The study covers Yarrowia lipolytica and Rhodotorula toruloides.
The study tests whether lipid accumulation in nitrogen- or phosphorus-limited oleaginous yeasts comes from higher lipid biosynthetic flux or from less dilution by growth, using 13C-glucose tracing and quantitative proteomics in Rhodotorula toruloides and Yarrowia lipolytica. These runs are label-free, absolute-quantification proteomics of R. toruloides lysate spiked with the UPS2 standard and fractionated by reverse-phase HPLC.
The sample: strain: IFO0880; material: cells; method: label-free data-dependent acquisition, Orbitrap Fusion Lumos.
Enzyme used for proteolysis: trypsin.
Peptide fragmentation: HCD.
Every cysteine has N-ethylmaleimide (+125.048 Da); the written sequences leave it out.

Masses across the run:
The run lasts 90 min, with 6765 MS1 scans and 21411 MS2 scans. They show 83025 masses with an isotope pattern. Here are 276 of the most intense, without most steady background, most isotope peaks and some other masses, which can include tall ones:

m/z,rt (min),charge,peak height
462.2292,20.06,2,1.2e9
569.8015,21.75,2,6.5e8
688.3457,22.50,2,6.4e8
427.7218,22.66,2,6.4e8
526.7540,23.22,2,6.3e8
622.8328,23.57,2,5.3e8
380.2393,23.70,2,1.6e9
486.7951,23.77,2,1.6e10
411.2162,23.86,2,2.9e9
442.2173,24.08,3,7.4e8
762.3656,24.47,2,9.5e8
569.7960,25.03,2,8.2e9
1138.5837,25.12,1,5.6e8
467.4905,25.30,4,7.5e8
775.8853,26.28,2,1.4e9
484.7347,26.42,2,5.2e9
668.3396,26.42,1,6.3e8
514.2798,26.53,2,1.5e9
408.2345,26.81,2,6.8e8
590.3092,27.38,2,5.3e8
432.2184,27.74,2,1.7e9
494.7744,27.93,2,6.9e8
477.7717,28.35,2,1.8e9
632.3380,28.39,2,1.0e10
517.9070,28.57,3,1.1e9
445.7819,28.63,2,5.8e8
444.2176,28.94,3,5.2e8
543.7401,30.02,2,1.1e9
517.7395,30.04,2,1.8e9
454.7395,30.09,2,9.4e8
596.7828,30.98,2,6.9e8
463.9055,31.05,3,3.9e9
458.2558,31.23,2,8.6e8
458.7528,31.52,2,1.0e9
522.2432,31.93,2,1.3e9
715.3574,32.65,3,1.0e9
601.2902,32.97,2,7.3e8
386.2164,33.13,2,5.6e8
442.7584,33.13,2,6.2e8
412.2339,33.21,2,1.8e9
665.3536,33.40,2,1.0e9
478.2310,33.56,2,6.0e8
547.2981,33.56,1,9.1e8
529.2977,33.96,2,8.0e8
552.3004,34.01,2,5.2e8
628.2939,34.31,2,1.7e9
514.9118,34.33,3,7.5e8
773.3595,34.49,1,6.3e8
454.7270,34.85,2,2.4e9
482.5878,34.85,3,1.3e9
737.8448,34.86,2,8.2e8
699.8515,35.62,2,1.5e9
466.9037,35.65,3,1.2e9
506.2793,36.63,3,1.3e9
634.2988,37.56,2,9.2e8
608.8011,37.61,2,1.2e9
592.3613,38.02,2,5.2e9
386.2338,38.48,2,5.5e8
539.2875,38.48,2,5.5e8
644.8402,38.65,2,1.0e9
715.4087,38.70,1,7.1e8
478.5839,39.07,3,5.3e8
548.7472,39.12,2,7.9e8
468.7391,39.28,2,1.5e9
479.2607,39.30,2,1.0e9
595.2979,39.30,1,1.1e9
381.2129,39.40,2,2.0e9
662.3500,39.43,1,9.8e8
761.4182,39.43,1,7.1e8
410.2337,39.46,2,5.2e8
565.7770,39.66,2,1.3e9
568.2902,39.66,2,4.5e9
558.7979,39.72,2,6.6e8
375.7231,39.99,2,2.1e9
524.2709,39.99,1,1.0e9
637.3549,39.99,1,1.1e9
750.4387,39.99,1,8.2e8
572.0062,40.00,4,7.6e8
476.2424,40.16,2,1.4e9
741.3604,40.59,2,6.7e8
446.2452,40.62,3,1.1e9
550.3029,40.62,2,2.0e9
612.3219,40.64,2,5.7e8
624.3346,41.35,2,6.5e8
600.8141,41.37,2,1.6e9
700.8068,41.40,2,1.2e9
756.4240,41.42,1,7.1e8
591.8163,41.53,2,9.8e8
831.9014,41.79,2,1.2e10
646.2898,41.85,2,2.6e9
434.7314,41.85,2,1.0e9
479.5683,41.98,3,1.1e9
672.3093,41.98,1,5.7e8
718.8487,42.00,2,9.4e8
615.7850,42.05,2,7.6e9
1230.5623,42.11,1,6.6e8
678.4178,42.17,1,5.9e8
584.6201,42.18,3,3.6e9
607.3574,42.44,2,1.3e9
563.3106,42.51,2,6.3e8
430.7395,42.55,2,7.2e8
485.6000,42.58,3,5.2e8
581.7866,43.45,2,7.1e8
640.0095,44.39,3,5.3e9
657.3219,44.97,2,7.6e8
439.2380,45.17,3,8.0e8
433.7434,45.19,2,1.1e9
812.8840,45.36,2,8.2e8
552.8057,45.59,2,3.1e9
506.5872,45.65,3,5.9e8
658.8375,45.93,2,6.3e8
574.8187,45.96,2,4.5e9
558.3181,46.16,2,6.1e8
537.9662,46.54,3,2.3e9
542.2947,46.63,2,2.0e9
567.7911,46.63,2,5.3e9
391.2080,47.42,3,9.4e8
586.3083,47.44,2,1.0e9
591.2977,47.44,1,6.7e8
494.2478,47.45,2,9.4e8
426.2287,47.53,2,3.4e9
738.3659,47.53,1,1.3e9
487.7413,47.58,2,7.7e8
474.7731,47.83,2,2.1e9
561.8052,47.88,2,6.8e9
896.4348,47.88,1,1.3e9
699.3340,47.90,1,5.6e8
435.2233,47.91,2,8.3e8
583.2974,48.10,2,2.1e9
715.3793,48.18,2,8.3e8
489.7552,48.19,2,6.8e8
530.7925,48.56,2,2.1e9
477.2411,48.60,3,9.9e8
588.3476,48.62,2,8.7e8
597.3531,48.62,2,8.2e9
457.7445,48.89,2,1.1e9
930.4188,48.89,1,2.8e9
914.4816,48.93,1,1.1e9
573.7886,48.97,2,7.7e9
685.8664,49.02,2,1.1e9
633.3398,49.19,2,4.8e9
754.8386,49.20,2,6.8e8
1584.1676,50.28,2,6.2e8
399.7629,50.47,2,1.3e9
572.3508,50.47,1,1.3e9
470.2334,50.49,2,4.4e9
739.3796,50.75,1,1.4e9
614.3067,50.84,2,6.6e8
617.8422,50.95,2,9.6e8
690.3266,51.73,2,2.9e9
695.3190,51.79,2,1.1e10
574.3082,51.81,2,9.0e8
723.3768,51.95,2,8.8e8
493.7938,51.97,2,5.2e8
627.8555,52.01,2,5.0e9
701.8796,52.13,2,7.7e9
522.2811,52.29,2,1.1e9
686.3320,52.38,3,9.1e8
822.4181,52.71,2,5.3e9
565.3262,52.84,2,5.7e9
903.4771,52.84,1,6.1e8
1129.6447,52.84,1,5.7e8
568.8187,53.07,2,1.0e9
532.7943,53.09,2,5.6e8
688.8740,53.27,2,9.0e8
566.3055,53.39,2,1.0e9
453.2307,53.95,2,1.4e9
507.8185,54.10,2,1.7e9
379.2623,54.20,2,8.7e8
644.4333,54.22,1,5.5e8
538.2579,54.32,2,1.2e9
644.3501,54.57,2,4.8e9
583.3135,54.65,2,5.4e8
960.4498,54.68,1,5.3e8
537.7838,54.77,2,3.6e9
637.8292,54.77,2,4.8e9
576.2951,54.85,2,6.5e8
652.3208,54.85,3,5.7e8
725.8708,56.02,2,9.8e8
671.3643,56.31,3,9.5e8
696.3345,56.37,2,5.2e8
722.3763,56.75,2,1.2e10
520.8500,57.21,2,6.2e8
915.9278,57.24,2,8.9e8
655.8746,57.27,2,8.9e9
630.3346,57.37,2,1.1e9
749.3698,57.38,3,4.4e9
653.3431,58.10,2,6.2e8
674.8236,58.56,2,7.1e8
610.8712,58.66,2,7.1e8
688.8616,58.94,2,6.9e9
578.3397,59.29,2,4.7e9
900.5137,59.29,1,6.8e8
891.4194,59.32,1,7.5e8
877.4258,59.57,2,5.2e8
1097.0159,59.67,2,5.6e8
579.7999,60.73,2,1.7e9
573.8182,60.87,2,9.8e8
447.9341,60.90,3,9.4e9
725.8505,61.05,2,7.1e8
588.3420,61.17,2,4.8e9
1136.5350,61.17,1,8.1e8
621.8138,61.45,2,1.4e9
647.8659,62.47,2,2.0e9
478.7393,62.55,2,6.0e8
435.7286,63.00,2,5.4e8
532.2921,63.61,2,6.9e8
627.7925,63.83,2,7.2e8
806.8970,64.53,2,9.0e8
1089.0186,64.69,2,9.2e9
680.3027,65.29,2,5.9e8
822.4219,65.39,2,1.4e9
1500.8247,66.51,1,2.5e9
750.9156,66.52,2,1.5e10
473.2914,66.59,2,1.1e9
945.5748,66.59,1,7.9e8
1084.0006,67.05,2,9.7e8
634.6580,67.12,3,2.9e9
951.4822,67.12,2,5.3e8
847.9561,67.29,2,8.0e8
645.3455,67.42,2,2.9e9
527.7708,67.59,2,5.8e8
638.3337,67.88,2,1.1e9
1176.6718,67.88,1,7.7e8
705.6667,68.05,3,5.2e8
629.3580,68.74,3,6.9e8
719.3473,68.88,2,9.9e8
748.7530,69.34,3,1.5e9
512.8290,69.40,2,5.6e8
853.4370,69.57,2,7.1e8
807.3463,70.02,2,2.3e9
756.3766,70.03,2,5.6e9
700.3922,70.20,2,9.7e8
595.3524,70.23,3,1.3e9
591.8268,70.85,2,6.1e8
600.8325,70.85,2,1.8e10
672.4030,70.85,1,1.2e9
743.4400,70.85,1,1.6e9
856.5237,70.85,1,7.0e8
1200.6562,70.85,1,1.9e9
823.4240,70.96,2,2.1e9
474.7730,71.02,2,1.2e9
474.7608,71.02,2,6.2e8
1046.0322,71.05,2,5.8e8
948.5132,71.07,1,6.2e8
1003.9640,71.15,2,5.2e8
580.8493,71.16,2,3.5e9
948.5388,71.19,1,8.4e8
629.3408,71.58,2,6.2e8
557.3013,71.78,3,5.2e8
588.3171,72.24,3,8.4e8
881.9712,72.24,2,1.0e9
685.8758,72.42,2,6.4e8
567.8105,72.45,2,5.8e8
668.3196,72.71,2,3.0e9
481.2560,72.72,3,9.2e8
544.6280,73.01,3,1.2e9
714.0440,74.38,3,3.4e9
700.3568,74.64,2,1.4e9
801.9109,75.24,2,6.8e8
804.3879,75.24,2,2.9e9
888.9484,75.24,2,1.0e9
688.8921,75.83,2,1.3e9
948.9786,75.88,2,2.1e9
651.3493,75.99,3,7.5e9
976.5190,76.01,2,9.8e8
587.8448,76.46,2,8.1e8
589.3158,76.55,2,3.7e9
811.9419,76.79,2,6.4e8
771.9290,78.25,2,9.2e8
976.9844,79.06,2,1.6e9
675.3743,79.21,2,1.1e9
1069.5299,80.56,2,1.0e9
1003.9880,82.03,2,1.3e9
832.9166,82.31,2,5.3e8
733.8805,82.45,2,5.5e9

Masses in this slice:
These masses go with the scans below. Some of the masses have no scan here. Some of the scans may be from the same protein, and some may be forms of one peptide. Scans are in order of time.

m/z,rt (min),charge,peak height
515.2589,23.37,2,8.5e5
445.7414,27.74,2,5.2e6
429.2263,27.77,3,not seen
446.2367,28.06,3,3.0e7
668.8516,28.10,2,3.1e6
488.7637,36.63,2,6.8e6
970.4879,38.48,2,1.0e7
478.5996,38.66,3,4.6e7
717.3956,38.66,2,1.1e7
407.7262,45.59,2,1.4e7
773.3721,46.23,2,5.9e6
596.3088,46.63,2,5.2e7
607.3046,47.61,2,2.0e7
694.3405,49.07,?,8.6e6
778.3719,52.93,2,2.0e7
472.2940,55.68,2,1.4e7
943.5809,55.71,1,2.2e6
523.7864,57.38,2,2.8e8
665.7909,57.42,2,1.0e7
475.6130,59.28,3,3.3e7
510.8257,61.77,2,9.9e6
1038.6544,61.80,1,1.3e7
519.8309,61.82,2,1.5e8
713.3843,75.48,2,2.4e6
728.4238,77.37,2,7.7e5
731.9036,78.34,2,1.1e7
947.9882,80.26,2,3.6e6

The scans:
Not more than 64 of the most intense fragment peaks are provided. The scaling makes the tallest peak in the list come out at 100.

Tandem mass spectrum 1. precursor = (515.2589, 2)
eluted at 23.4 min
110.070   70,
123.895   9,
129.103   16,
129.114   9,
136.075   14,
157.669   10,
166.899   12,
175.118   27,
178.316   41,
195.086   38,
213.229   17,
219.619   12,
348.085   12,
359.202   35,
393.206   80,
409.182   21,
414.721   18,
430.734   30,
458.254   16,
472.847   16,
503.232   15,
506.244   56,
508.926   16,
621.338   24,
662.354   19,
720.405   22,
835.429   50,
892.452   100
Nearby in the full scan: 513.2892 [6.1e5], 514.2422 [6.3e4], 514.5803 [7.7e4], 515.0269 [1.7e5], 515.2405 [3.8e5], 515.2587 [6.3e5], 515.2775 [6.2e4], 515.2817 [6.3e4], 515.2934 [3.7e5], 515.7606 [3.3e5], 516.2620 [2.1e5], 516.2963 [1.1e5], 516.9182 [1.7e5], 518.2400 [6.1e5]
Fragment annotation: {"immonium H": 110.070, "immonium R": 129.114, "immonium Y": 136.075, "y1": 175.118, "b2": 195.086, "y3": 359.202, "b4": 409.182, "y5": 621.338, "y6": 720.405, "y7": 835.429, "y8": 892.452}
Match: HGDVYVPSR
ID confidence: very high, 99%

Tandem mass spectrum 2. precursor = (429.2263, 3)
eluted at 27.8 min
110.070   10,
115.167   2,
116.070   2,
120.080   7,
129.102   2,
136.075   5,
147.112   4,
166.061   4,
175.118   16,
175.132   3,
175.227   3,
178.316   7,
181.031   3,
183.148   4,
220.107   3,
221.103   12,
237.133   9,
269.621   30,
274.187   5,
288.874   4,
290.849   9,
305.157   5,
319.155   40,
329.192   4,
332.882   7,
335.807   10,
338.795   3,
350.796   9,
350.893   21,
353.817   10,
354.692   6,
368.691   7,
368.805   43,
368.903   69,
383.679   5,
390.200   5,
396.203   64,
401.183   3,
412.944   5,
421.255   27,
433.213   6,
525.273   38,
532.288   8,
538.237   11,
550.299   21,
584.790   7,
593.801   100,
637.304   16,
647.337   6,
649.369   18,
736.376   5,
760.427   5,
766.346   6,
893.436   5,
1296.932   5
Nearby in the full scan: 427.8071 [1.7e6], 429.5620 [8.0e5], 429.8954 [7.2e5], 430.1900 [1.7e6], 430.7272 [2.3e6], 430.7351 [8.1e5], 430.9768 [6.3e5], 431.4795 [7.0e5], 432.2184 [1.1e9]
Fragment annotation: {"immonium H": 110.070, "immonium F": 120.080, "y1": 175.118, "b2": 237.133, "y2": 274.187, "b5++": 319.155, "b6++": 368.691, "y9+++": 396.203, "y3": 421.255, "b7++": 433.213, "y8++": 525.273, "y4-H2O": 532.288, "int. HRED": 538.237, "y4": 550.299, "y9-H2O++": 584.790, "y9++": 593.801, "b5": 637.304, "y5": 649.369, "b6": 736.376, "y7": 893.436}
Match: VHREDVEFVR
ID confidence: very high, 99%

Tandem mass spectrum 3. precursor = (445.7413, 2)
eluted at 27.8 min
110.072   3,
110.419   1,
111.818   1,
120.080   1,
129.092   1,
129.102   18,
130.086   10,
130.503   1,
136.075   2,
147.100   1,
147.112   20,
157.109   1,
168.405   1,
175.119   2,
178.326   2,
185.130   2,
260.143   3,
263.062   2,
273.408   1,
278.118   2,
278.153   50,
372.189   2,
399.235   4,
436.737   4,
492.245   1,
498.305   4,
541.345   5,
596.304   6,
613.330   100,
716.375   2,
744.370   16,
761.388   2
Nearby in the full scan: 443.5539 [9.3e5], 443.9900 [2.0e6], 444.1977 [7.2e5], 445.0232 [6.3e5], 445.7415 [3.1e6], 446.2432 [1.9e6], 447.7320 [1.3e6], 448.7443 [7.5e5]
Fragment annotation: {"y1-H2O": 129.102, "y1-NH3": 130.086, "y1": 147.112, "y2-H2O": 260.143, "y2": 278.153, "b3": 399.235, "prec-H2O++": 436.737, "y4": 492.245, "b4": 498.305, "b5-NH3": 596.304, "b5": 613.330, "a6": 716.375, "b6": 744.370}
Match: RLEVDMK
ID confidence: low, 50%

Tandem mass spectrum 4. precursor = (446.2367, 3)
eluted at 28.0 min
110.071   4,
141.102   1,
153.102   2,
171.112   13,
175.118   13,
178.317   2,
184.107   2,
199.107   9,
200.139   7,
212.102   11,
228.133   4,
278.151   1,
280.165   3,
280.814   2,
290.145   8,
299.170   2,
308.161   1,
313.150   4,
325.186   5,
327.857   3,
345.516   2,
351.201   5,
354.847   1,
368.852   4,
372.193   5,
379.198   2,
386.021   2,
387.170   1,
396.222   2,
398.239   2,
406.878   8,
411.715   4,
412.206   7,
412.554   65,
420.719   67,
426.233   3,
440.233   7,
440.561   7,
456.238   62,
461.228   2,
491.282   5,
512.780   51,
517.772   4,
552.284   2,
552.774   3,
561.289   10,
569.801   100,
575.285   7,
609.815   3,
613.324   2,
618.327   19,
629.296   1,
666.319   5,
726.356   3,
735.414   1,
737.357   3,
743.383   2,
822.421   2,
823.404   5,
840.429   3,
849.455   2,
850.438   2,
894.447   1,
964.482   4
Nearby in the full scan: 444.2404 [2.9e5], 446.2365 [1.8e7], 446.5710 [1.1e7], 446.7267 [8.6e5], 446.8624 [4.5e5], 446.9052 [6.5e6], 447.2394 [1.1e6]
Fragment annotation: {"a2": 171.112, "y1": 175.118, "int. PN-CO": 184.107, "b2": 199.107, "int. NL-CO": 200.139, "int. PN": 212.102, "int. NL": 228.133, "y2": 290.145, "int. NLA": 299.170, "b3": 313.150, "int. PNL": 325.186, "y6++": 372.193, "int. PNLA": 396.222, "a4": 398.239, "y7-H2O++": 411.715, "y7-NH3++": 412.206, "y11+++": 412.554, "y7++": 420.719, "b4": 426.233, "prec-H2O+++": 440.233, "prec-NH3+++": 440.561, "y8++": 456.238, "y9++": 512.780, "y10-NH3++": 561.289, "y10++": 569.801, "y4": 575.285, "y11-NH3++": 609.815, "y11++": 618.327, "y5-NH3": 629.296, "int. PPARED": 666.319, "y6-NH3": 726.356, "y6": 743.383, "y7-H2O": 822.421, "y7-NH3": 823.404, "y7": 840.429, "y8-NH3": 894.447}
Match: TPNLAPPAREDR
ID confidence: very high, 99%

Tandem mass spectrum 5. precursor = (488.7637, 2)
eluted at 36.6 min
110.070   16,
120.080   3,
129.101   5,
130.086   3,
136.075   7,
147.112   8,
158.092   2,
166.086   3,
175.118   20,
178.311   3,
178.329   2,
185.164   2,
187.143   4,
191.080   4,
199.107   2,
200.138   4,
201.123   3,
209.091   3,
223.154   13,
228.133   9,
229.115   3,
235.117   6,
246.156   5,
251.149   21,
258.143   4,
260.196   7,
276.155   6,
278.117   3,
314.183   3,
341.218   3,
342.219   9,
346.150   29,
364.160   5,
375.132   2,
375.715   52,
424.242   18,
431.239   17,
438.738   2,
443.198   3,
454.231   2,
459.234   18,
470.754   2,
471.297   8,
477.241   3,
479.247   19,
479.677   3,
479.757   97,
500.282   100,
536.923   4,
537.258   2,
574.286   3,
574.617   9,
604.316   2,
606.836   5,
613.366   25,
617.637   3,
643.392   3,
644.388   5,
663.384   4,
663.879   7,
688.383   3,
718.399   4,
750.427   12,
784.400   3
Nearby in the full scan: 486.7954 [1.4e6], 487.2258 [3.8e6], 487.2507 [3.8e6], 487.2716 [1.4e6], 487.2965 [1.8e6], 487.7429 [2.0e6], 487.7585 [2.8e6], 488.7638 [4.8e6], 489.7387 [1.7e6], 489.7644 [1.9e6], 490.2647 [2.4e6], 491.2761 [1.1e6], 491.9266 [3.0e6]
Fragment annotation: {"immonium H": 110.070, "y1-NH3": 158.092, "y1": 175.118, "a2": 199.107, "b2-H2O": 209.091, "int. HL-CO": 223.154, "int. PH": 235.117, "int. HL": 251.149, "b3-H2O": 346.150, "b3": 364.160, "y6++": 375.715, "y7++": 424.242, "b4-H2O": 459.234, "b4": 477.241, "prec-H2O++": 479.757, "y4": 500.282, "y5": 613.366, "y6": 750.427, "b7-H2O": 784.400}
Match: EPHLPIDR
ID confidence: high, 85%

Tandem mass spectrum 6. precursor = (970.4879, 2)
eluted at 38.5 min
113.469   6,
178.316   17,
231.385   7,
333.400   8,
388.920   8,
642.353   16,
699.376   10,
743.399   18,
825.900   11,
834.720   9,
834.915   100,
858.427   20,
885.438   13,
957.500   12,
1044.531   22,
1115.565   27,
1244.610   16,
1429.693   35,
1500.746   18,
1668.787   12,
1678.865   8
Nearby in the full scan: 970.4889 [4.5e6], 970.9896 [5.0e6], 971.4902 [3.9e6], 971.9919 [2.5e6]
Fragment annotation: {"y6": 642.353, "y7": 743.399, "y17-H2O++": 825.900, "y17++": 834.915, "y8": 858.427, "y18++": 885.438, "y9": 957.500, "y10": 1044.531, "y11": 1115.565, "y12": 1244.610, "y14": 1429.693, "y15": 1500.746, "b18": 1668.787}
Match: AVTPAAGQEASVDTPATTPR
ID confidence: very high, 99%

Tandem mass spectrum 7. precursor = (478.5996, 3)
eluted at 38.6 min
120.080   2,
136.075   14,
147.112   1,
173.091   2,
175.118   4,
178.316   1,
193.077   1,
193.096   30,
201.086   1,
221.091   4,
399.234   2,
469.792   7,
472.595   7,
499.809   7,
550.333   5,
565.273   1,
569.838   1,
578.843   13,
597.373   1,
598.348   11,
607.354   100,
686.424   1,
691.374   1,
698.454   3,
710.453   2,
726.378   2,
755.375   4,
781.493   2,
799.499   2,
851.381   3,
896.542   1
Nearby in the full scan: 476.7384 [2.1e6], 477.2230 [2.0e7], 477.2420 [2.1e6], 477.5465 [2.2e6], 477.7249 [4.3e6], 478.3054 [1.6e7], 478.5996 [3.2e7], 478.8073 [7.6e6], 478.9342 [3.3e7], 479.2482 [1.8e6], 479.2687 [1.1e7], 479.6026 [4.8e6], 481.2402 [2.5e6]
Fragment annotation: {"immonium Y": 136.075, "y1": 175.118, "a2": 193.096, "b2": 221.091, "prec-H2O+++": 472.595, "y9++": 499.809, "y10++": 550.333, "y11-H2O++": 569.838, "y11++": 578.843, "y12-H2O++": 598.348, "y12++": 607.354, "y6": 698.454}
Match: GYGGTGSRPLIISR
ID confidence: high, 90%

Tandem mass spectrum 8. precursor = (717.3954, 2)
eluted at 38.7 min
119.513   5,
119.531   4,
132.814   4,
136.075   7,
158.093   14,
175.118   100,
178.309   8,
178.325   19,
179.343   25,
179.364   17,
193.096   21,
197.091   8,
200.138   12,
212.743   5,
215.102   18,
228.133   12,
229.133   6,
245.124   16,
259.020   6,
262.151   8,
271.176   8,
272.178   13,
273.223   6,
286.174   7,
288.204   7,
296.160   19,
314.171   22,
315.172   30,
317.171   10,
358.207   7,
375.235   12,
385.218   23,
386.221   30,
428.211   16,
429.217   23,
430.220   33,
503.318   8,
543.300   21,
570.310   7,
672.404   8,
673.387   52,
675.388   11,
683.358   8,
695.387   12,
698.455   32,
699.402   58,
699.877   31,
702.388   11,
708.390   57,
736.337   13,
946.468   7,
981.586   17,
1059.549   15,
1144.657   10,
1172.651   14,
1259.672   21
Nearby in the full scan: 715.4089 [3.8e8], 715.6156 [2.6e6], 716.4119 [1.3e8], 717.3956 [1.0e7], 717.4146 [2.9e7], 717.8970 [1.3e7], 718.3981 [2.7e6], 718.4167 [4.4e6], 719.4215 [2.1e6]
Fragment annotation: {"immonium Y": 136.075, "y1-NH3": 158.093, "y1": 175.118, "a2": 193.096, "y2-NH3": 245.124, "y2": 262.151, "y3-NH3": 358.207, "y3": 375.235, "y6": 698.455, "prec-H2O++": 708.390, "b8": 736.337, "b10": 946.468, "y9-NH3": 981.586, "b11": 1059.549, "b12": 1172.651, "b13": 1259.672}
Match: GYGGTGSRPLIISR
ID confidence: high, 90%

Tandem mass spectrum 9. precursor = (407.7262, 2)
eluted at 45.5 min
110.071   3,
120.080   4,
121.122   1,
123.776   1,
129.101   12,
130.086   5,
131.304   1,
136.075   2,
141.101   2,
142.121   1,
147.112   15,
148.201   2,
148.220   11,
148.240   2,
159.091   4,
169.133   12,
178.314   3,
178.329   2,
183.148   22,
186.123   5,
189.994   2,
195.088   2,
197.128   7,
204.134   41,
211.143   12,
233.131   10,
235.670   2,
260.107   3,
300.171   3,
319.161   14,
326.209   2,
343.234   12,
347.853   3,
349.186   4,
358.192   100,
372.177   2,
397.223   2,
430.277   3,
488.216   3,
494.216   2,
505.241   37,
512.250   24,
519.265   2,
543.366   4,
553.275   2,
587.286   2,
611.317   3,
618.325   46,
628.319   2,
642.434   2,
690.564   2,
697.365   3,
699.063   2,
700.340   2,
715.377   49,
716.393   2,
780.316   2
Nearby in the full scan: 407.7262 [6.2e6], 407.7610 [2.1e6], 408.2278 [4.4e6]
Fragment annotation: {"y1-H2O": 129.101, "y1-NH3": 130.086, "y1": 147.112, "immonium W": 159.091, "a2": 169.133, "int. PL-CO": 183.148, "y2-H2O": 186.123, "b2": 197.128, "y2": 204.134, "int. PL": 211.143, "int. LW": 300.171, "y3": 319.161, "y6-H2O++": 349.186, "y6++": 358.192, "int. PLW": 397.223, "y4-NH3": 488.216, "y4": 505.241, "int. PLWD": 512.250, "b5": 611.317, "y5": 618.325, "y6-H2O": 697.365, "y6": 715.377}
Match: VPLWDGK
ID confidence: very high, 99%

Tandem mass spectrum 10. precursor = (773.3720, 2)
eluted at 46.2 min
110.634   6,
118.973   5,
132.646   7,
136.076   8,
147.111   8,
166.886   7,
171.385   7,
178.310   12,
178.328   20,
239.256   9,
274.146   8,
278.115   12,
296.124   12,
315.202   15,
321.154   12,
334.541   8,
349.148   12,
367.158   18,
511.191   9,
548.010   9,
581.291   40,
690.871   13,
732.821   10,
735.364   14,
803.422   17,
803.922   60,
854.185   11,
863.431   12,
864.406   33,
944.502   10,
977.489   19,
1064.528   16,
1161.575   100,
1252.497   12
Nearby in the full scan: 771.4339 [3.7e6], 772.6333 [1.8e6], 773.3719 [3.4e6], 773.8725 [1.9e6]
Fragment annotation: {"b3-H2O": 296.124, "b4-H2O": 367.158, "y11++": 581.291, "y7": 735.364, "y8": 864.406, "y9": 977.489, "y10": 1064.528, "y11": 1161.575}
Match: EPSAPSIEIDSSASR
ID confidence: high, 90%

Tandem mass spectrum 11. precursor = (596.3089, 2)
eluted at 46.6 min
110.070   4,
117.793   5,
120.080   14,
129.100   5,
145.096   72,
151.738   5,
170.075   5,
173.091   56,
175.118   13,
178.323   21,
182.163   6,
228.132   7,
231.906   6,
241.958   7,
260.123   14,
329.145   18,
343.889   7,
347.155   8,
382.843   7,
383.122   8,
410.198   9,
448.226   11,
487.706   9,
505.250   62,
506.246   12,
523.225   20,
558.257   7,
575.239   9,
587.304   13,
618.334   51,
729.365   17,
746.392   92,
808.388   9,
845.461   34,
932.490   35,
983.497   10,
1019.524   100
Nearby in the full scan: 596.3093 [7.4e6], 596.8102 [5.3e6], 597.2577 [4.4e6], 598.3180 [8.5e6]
Fragment annotation: {"a2": 145.096, "b2": 173.091, "y1": 175.118, "int. VQ": 228.132, "b3": 260.123, "b4-H2O": 329.145, "b4": 347.155, "y3": 448.226, "y4": 505.250, "prec-H2O++": 587.304, "y5": 618.334, "y6-NH3": 729.365, "y6": 746.392, "y7": 845.461, "y8": 932.490, "y9": 1019.524}
Match: TASSVQLGSWR
ID confidence: very high, 99%

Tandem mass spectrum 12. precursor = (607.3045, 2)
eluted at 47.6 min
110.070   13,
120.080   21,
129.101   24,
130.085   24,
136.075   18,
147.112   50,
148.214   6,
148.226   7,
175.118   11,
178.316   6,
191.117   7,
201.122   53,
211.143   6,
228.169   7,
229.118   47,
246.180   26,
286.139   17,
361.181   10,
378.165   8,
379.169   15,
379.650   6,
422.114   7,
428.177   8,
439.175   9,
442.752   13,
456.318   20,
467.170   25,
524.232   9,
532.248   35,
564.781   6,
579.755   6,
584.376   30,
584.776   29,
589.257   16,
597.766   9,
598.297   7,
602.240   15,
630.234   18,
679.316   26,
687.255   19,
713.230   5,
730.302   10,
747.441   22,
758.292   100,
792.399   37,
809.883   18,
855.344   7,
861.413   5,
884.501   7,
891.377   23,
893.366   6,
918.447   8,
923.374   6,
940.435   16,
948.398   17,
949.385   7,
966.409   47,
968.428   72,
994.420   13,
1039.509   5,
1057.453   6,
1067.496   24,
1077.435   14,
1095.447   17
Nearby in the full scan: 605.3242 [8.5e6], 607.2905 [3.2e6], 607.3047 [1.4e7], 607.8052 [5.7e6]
Fragment annotation: {"immonium H": 110.070, "y1-H2O": 129.101, "y1-NH3": 130.085, "immonium Y": 136.075, "y1": 147.112, "int. PL": 211.143, "y2-H2O": 228.169, "y2": 246.180, "b6++": 379.650, "b7++": 428.177, "a3": 439.175, "y8++": 442.752, "y4": 456.318, "b3": 467.170, "y6": 584.376, "prec-H2O++": 598.297, "a4": 602.240, "b4": 630.234, "b5": 687.255, "a6": 730.302, "y7": 747.441, "b6": 758.292, "b7": 855.344, "y8": 884.501, "a8": 940.435, "b8": 968.428, "a9": 1039.509, "b9": 1067.496}
Match: CTHYGAPLVK
ID confidence: very high, 99%

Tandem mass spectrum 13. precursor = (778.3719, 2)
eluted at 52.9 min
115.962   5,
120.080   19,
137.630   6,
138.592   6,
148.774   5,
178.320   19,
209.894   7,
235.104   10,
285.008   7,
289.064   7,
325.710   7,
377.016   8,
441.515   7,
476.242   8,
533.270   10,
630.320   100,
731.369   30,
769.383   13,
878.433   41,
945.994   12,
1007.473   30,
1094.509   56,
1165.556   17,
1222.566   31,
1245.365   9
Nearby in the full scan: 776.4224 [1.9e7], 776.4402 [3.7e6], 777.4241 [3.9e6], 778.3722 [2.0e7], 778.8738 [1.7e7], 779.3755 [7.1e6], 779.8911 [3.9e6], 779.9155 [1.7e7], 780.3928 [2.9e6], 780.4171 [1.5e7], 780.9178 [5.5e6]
Fragment annotation: {"immonium F": 120.080, "b2": 235.104, "y6": 476.242, "y7": 533.270, "y8": 630.320, "y9": 731.369, "y10": 878.433, "y11": 1007.473, "y12": 1094.509, "y13": 1165.556, "y14": 1222.566}
Match: FSVGASEFTPGGAGSGK
ID confidence: very high, 99%

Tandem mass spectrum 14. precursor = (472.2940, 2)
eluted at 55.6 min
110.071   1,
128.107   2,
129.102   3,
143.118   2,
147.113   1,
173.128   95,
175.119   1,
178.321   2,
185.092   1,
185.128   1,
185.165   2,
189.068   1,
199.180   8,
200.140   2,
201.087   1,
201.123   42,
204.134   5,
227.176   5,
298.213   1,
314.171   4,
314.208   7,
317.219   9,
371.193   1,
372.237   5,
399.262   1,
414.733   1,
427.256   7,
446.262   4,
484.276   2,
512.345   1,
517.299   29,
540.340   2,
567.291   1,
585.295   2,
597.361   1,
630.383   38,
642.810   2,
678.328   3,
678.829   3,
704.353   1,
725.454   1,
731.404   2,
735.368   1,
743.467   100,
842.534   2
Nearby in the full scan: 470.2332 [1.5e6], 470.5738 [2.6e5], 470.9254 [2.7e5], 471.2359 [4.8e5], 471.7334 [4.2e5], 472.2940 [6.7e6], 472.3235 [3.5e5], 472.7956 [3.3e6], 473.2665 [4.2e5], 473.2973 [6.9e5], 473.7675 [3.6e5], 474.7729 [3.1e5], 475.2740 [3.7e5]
Fragment annotation: {"y1-H2O": 129.102, "y1": 147.113, "a2": 173.128, "int. IA": 185.128, "int. II-CO": 199.180, "int. AE": 201.087, "b2": 201.123, "y2": 204.134, "int. II": 227.176, "int. IIA": 298.213, "int. IAE": 314.171, "b3": 314.208, "y3": 317.219, "int. AELG": 371.193, "y7++": 372.237, "int. IIAE": 427.256, "y4": 446.262, "y5": 517.299, "y6": 630.383, "y7-H2O": 725.454, "y7": 743.467, "y8": 842.534}
Match: TVIIAELGK
ID confidence: very high, 99%

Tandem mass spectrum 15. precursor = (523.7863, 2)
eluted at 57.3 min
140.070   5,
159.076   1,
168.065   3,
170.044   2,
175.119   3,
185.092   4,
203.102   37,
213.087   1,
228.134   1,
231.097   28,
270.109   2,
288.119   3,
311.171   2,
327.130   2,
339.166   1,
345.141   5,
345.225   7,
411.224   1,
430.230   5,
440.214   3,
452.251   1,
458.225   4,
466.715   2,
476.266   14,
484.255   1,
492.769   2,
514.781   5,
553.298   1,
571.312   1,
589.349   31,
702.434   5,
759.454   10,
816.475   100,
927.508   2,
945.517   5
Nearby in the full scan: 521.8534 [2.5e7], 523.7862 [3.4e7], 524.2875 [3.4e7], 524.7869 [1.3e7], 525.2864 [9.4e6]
Fragment annotation: {"y1": 175.119, "a2": 203.102, "b2-H2O": 213.087, "int. GGI": 228.134, "b2": 231.097, "b3-H2O": 270.109, "b3": 288.119, "b4-H2O": 327.130, "b4": 345.141, "y3": 345.225, "a5": 430.230, "b5-H2O": 440.214, "b5": 458.225, "y4": 476.266, "prec-H2O++": 514.781, "b6-H2O": 553.298, "b6": 571.312, "y5": 589.349, "y6": 702.434, "y7": 759.454, "y8": 816.475, "y9-H2O": 927.508, "y9": 945.517}
Match: TEGGIIMGLR
ID confidence: very high, 99%

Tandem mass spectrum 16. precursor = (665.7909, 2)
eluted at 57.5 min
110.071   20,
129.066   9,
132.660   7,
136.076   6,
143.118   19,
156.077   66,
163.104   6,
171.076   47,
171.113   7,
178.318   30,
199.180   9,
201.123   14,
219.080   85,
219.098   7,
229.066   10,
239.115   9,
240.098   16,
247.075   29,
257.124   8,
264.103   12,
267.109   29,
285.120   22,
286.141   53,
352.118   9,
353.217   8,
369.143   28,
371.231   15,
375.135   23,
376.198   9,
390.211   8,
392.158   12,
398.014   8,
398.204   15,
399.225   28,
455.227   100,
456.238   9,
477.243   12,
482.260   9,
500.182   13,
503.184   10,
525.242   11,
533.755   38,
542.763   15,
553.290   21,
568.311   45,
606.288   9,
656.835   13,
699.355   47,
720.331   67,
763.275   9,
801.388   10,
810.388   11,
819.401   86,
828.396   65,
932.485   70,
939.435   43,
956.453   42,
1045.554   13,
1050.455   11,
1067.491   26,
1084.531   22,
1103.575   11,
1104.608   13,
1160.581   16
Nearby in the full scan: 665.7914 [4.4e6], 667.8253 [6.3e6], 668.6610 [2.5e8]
Fragment annotation: {"immonium H": 110.071, "int. IG-CO": 143.118, "y1": 156.077, "int. IG": 171.113, "a2": 219.080, "b2-H2O": 229.066, "b2": 247.075, "int. QQ": 257.124, "y2-H2O": 267.109, "y2": 285.120, "b3": 375.135, "y3": 398.204, "y4": 455.227, "y9-H2O++": 533.755, "y9++": 542.763, "y5": 568.311, "y6": 699.355, "b6": 763.275, "y7-H2O": 810.388, "y7": 828.396, "y8-NH3": 939.435, "y8": 956.453, "y9-NH3": 1067.491}
Match: DMQQEMIGLEH
ID confidence: very high, 99%

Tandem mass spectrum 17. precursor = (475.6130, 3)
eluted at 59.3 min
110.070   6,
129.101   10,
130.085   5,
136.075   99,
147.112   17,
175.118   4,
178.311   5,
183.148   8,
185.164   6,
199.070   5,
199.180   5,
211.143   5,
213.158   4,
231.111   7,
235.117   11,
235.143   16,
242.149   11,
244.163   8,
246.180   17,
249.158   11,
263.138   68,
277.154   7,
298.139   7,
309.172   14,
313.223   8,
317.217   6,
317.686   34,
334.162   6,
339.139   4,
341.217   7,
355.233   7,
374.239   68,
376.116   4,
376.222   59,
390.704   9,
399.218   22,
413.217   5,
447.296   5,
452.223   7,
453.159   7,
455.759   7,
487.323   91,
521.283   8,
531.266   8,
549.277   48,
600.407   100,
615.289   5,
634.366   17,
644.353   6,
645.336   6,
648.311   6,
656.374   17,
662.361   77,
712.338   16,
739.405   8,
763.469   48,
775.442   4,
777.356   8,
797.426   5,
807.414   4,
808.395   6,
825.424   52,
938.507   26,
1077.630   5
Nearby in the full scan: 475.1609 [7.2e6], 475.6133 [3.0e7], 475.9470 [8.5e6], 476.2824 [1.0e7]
Fragment annotation: {"immonium H": 110.070, "y1-H2O": 129.101, "y1-NH3": 130.085, "immonium Y": 136.075, "y1": 147.112, "a2": 183.148, "b2": 211.143, "int. PH": 235.117, "int. LGA": 242.149, "y5++": 244.163, "y2": 246.180, "int. IY-CO": 249.158, "int. IY": 277.154, "y3": 317.217, "int. HSN": 339.139, "int. LGAV": 341.217, "int. LLGA": 355.233, "y4": 374.239, "b7++": 413.217, "int. HSNI": 452.223, "y5": 487.323, "a5": 521.283, "b5-H2O": 531.266, "b5": 549.277, "y6": 600.407, "a6": 634.366, "b6-H2O": 644.353, "b6-NH3": 645.336, "y12++": 656.374, "b6": 662.361, "int. PHSNIY": 712.338, "y7": 763.469, "a7": 797.426, "b7-H2O": 807.414, "b7-NH3": 808.395, "b7": 825.424, "b8": 938.507, "y10": 1077.630}
Match: IPHSNIYLLGAVK
ID confidence: very high, 99%

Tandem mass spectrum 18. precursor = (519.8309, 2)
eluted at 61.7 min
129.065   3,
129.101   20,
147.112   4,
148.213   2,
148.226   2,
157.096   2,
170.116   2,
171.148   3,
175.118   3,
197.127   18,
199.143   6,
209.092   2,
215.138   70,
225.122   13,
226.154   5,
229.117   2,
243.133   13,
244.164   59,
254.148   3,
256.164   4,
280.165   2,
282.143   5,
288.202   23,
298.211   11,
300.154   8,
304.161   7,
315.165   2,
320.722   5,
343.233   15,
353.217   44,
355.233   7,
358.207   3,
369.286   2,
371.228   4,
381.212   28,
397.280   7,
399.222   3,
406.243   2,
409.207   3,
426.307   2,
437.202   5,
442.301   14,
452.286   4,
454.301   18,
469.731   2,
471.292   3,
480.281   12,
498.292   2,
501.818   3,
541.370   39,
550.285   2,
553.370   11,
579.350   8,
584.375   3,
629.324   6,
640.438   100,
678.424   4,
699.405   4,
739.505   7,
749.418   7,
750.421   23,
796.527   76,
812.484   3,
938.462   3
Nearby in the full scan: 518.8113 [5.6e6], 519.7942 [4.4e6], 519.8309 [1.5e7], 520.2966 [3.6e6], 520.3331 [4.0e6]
Fragment annotation: {"y1-H2O": 129.101, "y1": 147.112, "int. GV": 157.096, "int. VV-CO": 171.148, "int. VP": 197.127, "int. VV": 199.143, "a2": 215.138, "b2-H2O": 225.122, "y2-H2O": 226.154, "b2": 243.133, "y2": 244.164, "int. GVV": 256.164, "b3-H2O": 282.143, "int. VVV": 298.211, "b3": 300.154, "y6++": 320.722, "y3": 343.233, "int. GVVV": 355.233, "a4": 371.228, "b4-H2O": 381.212, "int. VVVV": 397.280, "b4": 399.222, "y4": 442.301, "b5-H2O": 480.281, "b5": 498.292, "y5": 541.370, "b6-H2O": 579.350, "y6": 640.438, "y7": 739.505, "y8": 796.527}
Match: EIGVVVVVPK
ID confidence: very high, 99%

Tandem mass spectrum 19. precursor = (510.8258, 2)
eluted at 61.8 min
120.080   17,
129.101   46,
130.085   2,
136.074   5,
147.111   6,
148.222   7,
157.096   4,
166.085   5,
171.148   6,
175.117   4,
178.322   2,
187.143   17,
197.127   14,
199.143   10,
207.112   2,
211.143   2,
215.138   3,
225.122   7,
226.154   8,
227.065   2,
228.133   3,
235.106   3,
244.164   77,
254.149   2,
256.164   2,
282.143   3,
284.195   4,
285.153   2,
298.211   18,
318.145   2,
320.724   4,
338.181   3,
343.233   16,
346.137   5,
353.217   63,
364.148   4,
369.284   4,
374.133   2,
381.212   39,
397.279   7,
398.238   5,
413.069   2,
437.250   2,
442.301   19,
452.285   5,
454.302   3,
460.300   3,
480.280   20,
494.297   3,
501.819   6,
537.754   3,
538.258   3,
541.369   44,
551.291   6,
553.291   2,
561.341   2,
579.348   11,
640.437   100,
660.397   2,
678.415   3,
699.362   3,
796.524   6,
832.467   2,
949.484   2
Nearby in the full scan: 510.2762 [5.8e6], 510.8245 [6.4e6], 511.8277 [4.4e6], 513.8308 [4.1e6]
Relative to scan 18, the neutral mass is about 18.01 Da lighter. Recurring here: scan 18's y1, y2, y3, y4, y5, y6, y6++ and y8. Moved by the same mass: scan 18's b2 to 225.122, b3 to 282.143, b4 to 381.212, b5 to 480.280.
Fragment annotation: {"y1-H2O": 129.101, "y1-NH3": 130.085, "y1": 147.111, "int. GV": 157.096, "int. VV-CO": 171.148, "a2": 197.127, "int. VV": 199.143, "b2-H2O": 207.112, "b2": 225.122, "y2-H2O": 226.154, "y2": 244.164, "a3": 254.149, "int. GVV": 256.164, "b3": 282.143, "int. VVV": 298.211, "y6++": 320.724, "y3": 343.233, "a4": 353.217, "b4": 381.212, "int. VVVV": 397.279, "y4": 442.301, "a5": 452.285, "b5": 480.280, "prec-H2O++": 501.819, "y5": 541.369, "b6-H2O": 561.341, "b6": 579.348, "y6": 640.437, "b7": 678.415, "y8": 796.524}
Match: (pyro)-EIGVVVVVPK
ID confidence: moderate, 75%

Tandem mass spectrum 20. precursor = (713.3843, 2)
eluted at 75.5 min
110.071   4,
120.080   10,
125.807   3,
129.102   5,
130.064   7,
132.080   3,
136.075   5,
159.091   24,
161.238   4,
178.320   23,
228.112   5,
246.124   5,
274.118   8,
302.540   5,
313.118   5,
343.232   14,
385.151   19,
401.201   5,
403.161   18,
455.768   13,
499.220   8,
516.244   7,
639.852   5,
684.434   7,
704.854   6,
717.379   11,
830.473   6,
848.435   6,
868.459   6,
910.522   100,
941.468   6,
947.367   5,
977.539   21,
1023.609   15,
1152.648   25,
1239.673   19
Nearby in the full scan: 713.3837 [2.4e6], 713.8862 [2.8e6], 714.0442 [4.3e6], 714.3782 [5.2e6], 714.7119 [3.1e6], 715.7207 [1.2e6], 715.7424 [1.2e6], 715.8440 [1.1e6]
Fragment annotation: {"y1-H2O": 129.102, "immonium W": 159.091, "a2": 246.124, "b2": 274.118, "y3": 343.232, "b3-H2O": 385.151, "b3": 403.161, "y8++": 455.768, "b4": 516.244, "y6": 684.434, "y8": 910.522, "y9": 1023.609, "y10": 1152.648, "y11": 1239.673}
Match: WSELPEVLEPVK
ID confidence: very high, 99%

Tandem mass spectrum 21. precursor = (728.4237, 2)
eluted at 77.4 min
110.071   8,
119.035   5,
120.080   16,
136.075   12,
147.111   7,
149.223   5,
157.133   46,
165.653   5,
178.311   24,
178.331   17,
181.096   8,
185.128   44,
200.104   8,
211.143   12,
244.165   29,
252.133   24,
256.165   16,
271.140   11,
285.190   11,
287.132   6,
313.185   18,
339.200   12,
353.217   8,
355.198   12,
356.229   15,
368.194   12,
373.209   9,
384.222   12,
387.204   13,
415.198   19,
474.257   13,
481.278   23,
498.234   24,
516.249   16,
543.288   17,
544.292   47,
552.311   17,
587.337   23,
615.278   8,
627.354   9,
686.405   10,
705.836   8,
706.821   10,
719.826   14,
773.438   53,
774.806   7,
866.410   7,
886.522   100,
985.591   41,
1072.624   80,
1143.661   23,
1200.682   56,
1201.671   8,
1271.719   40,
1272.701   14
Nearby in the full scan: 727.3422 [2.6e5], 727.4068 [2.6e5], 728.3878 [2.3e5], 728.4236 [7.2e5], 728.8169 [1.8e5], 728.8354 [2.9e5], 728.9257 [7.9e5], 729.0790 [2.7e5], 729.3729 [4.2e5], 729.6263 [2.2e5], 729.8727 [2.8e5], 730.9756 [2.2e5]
Fragment annotation: {"y1": 147.111, "a2": 157.133, "b2": 185.128, "int. AGA": 200.104, "y2": 244.165, "b3": 256.165, "a4": 285.190, "int. AGAS": 287.132, "b4": 313.185, "y3-H2O": 355.198, "a5": 356.229, "y3": 373.209, "b5": 384.222, "y4": 474.257, "b7-H2O": 552.311, "y5": 587.337, "y13-H2O++": 627.354, "y6": 686.405, "y7": 773.438, "y8": 886.522, "y9": 985.591, "y10": 1072.624, "y11": 1143.661, "y12": 1200.682, "y13": 1271.719}
Match: ALAGASVISVLTEPK
ID confidence: very high, 99%

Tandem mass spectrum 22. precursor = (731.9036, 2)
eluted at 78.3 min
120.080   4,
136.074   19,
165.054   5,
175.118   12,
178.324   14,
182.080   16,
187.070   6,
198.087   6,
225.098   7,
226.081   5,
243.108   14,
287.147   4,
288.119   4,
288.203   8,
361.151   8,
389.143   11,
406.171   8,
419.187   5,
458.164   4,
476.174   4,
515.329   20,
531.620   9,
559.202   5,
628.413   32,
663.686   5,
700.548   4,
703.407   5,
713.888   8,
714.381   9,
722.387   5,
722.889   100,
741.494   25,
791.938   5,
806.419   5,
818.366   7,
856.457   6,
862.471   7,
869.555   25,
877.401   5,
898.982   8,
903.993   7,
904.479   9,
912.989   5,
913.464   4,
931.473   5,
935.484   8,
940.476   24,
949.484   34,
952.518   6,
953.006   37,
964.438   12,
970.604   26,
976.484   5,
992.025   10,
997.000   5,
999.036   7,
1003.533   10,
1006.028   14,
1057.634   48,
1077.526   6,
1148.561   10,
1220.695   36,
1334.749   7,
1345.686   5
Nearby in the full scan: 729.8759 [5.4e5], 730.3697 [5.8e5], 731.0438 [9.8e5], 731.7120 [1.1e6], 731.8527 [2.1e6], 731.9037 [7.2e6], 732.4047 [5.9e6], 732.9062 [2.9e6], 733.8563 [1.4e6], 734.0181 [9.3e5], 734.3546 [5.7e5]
Fragment annotation: {"immonium Y": 136.074, "y1": 175.118, "b2-H2O": 225.098, "b2-NH3": 226.081, "b2": 243.108, "y2": 288.203, "b3-NH3": 389.143, "b3": 406.171, "b4-NH3": 476.174, "y4": 515.329, "y5": 628.413, "y6": 741.494, "b7-NH3": 818.366, "y7": 869.555, "y8": 970.604, "y9": 1057.634, "y10": 1220.695, "y11": 1334.749}
Match: QNYSTQILNILR
ID confidence: very high, 99%

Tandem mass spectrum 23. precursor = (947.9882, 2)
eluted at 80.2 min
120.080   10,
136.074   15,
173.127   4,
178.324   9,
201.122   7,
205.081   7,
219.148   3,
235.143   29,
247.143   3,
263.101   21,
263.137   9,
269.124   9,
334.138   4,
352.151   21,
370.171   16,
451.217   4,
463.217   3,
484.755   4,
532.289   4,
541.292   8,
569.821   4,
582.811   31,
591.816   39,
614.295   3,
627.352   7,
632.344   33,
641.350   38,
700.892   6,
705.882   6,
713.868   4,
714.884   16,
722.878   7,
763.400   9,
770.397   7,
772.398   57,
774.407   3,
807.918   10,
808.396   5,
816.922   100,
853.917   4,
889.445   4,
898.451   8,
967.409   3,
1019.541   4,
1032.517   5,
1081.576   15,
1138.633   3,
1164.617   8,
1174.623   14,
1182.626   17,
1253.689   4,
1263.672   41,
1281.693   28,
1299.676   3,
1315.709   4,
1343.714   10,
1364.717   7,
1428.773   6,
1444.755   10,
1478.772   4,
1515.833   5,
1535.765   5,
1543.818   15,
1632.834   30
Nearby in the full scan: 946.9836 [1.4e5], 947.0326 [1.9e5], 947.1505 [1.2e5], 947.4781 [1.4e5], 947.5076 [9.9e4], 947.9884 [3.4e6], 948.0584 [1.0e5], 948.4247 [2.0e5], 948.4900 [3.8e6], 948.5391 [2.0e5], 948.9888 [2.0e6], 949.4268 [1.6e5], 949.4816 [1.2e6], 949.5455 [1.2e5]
Fragment annotation: {"immonium F": 120.080, "immonium Y": 136.074, "int. TV-CO": 173.127, "int. TV": 201.122, "y2": 205.081, "int. VF-CO": 219.148, "a2": 235.143, "int. VF": 247.143, "int. FD": 263.101, "b2": 263.137, "int. PGN": 269.124, "y3-H2O": 334.138, "y3": 352.151, "int. PGNT": 370.171, "y4": 451.217, "int. TVFD": 463.217, "b6-H2O": 614.295, "y11++": 632.344, "b13-H2O++": 713.868, "b13++": 722.878, "b14-H2O++": 763.400, "y15-H2O++": 807.918, "y15-NH3++": 808.396, "y15++": 816.922, "y16-H2O++": 889.445, "y16++": 898.451, "y9": 1019.541, "b9": 1032.517, "y11": 1263.672, "a12": 1315.709, "b12": 1343.714, "y12": 1364.717, "b13": 1444.755, "y13": 1478.772, "a14": 1515.833, "y14": 1535.765, "b14": 1543.818, "y15": 1632.834}
Match: VYPGNTPFRPTITVFDA
ID confidence: very high, 99%

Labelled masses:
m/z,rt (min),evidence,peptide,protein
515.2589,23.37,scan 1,HGDVYVPSR,BY PROTMAP: gi|472588406|gb|EMS25878.1| cell wall integrity signaling protein [Rhodosporidium toruloides NP11] gi|647396197|emb|CDR38221.1| RHTO0S03e06150g1_1 [Rhodosporidium toruloides] (A0A0K3C523)
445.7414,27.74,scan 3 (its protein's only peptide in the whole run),RLEVDMK (only a guess),"Cyclopropane-fatty-acyl-phospholipid synthase (A0A0K3CDA0), if the peptide is right (rests on one peptide)"
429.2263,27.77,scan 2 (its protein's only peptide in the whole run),VHREDVEFVR,BY PROTMAP: gi|472585442|gb|EMS22996.1| extracelular serine carboxypeptidase [Rhodosporidium toruloides NP11] gi|647399444|emb|CDR44228.1| RHTO0S09e01442g1_1 [Rhodosporidium toruloides] (A0A0K3CN78) (rests on one peptide)
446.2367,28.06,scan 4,TPNLAPPAREDR,BY PROTMAP: gi|472588406|gb|EMS25878.1| cell wall integrity signaling protein [Rhodosporidium toruloides NP11] gi|647396197|emb|CDR38221.1| RHTO0S03e06150g1_1 [Rhodosporidium toruloides] (A0A0K3C523)
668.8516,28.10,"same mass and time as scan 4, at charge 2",TPNLAPPAREDR,BY PROTMAP: gi|472588406|gb|EMS25878.1| cell wall integrity signaling protein [Rhodosporidium toruloides NP11] gi|647396197|emb|CDR38221.1| RHTO0S03e06150g1_1 [Rhodosporidium toruloides] (A0A0K3C523)
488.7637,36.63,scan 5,EPHLPIDR,FGENESH: predicted gene_12.71 protein (A0A0K3CNK4)
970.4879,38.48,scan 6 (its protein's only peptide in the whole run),AVTPAAGQEASVDTPATTPR,FGENESH: predicted gene_7.204 protein (A0A0K3CG96) (rests on one peptide)
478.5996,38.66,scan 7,GYGGTGSRPLIISR,CCCH zinc finger and SMR domain containing protein (A0A2T0AHS7)
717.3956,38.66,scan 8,GYGGTGSRPLIISR,CCCH zinc finger and SMR domain containing protein (A0A2T0AHS7)
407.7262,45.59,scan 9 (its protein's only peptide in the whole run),VPLWDGK,MED11 (rests on one peptide)
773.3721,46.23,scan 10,EPSAPSIEIDSSASR,FGENESH: predicted gene_12.71 protein (A0A0K3CNK4)
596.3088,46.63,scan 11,TASSVQLGSWR,BY PROTMAP: gi|472585139|gb|EMS22705.1| Rgp1 family protein [Rhodosporidium toruloides NP11] gi|647400096|emb|CDR45202.1| RHTO0S10e06722g1_1 [Rhodosporidium toruloides] (A0A0K3CFK7)
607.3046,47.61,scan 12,CTHYGAPLVK,FGENESH: predicted gene_12.71 protein (A0A0K3CNK4)
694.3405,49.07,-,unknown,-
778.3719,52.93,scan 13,FSVGASEFTPGGAGSGK,CCCH zinc finger and SMR domain containing protein (A0A2T0AHS7)
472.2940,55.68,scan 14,TVIIAELGK,BY PROTMAP: gi|472588406|gb|EMS25878.1| cell wall integrity signaling protein [Rhodosporidium toruloides NP11] gi|647396197|emb|CDR38221.1| RHTO0S03e06150g1_1 [Rhodosporidium toruloides] (A0A0K3C523)
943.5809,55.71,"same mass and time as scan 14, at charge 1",TVIIAELGK,BY PROTMAP: gi|472588406|gb|EMS25878.1| cell wall integrity signaling protein [Rhodosporidium toruloides NP11] gi|647396197|emb|CDR38221.1| RHTO0S03e06150g1_1 [Rhodosporidium toruloides] (A0A0K3C523)
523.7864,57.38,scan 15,TEGGIIMGLR,Anthranilate synthase component 2 (A0A0K3CH60)
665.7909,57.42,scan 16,DMQQEMIGLEH,BY PROTMAP: gi|472588406|gb|EMS25878.1| cell wall integrity signaling protein [Rhodosporidium toruloides NP11] gi|647396197|emb|CDR38221.1| RHTO0S03e06150g1_1 [Rhodosporidium toruloides] (A0A0K3C523)
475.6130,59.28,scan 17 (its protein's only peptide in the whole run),IPHSNIYLLGAVK,Nop domain-containing protein (A0A2S9ZZW9) (rests on one peptide)
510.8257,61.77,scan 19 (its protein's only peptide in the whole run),(pyro)-EIGVVVVVPK (uncertain),"Homoserine kinase (A0A061AVZ6), if the peptide is right (rests on one peptide)"
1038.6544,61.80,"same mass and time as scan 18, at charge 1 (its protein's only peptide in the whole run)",EIGVVVVVPK,Homoserine kinase (A0A061AVZ6) (rests on one peptide)
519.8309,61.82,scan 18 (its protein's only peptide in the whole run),EIGVVVVVPK,Homoserine kinase (A0A061AVZ6) (rests on one peptide)
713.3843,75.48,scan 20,WSELPEVLEPVK,Anthranilate synthase component 2 (A0A0K3CH60)
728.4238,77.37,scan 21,ALAGASVISVLTEPK,Anthranilate synthase component 2 (A0A0K3CH60)
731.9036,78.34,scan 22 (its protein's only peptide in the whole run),QNYSTQILNILR,BY PROTMAP: gi|472583803|gb|EMS21427.1| glycoside hydrolase family 5 protein [Rhodosporidium toruloides NP11] gi|647402220|emb|CDR48502.1| RHTO0S18e01464g1_1 [Rhodosporidium toruloides] (A0A0K3CCY2) (rests on one peptide)
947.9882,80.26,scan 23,VYPGNTPFRPTITVFDA,BY PROTMAP: gi|472585139|gb|EMS22705.1| Rgp1 family protein [Rhodosporidium toruloides NP11] gi|647400096|emb|CDR45202.1| RHTO0S10e06722g1_1 [Rhodosporidium toruloides] (A0A0K3CFK7)

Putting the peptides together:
- Scans 1, 4, 14 and 16: 4 peptides of BY PROTMAP: gi|472588406|gb|EMS25878.1| cell wall integrity signaling protein [Rhodosporidium toruloides NP11] gi|647396197|emb|CDR38221.1| RHTO0S03e06150g1_1 [Rhodosporidium toruloides] (FGENESH: predicted gene_1.615, A0A0K3C523). These scans cover residues 144-154, 189-197, 369-380 and 633-641 of its 852 residues.
- Scans 5, 10 and 12: 3 peptides of FGENESH: predicted gene_12.71 protein (FGENESH: predicted gene_12.71, A0A0K3CNK4). These scans cover residues 101-110, 171-185 and 219-226 of its 594 residues.
- Scans 7, 8 and 13: 2 peptides of CCCH zinc finger and SMR domain containing protein (AAT19DRAFT_8627, A0A2T0AHS7). These scans cover residues 233-249 and 553-566 of its 977 residues.
- Scans 11 and 23: 2 peptides of BY PROTMAP: gi|472585139|gb|EMS22705.1| Rgp1 family protein [Rhodosporidium toruloides NP11] gi|647400096|emb|CDR45202.1| RHTO0S10e06722g1_1 [Rhodosporidium toruloides] (FGENESH: predicted gene_6.125, A0A0K3CFK7). These scans cover residues 65-75 and 1091-1107 of its 1107 residues.
- Scans 15, 20 and 21: 3 peptides of Anthranilate synthase component 2 (FGENESH: predicted gene_9.261, A0A0K3CH60). These scans cover residues 185-194, 230-241 and 356-370 of its 841 residues.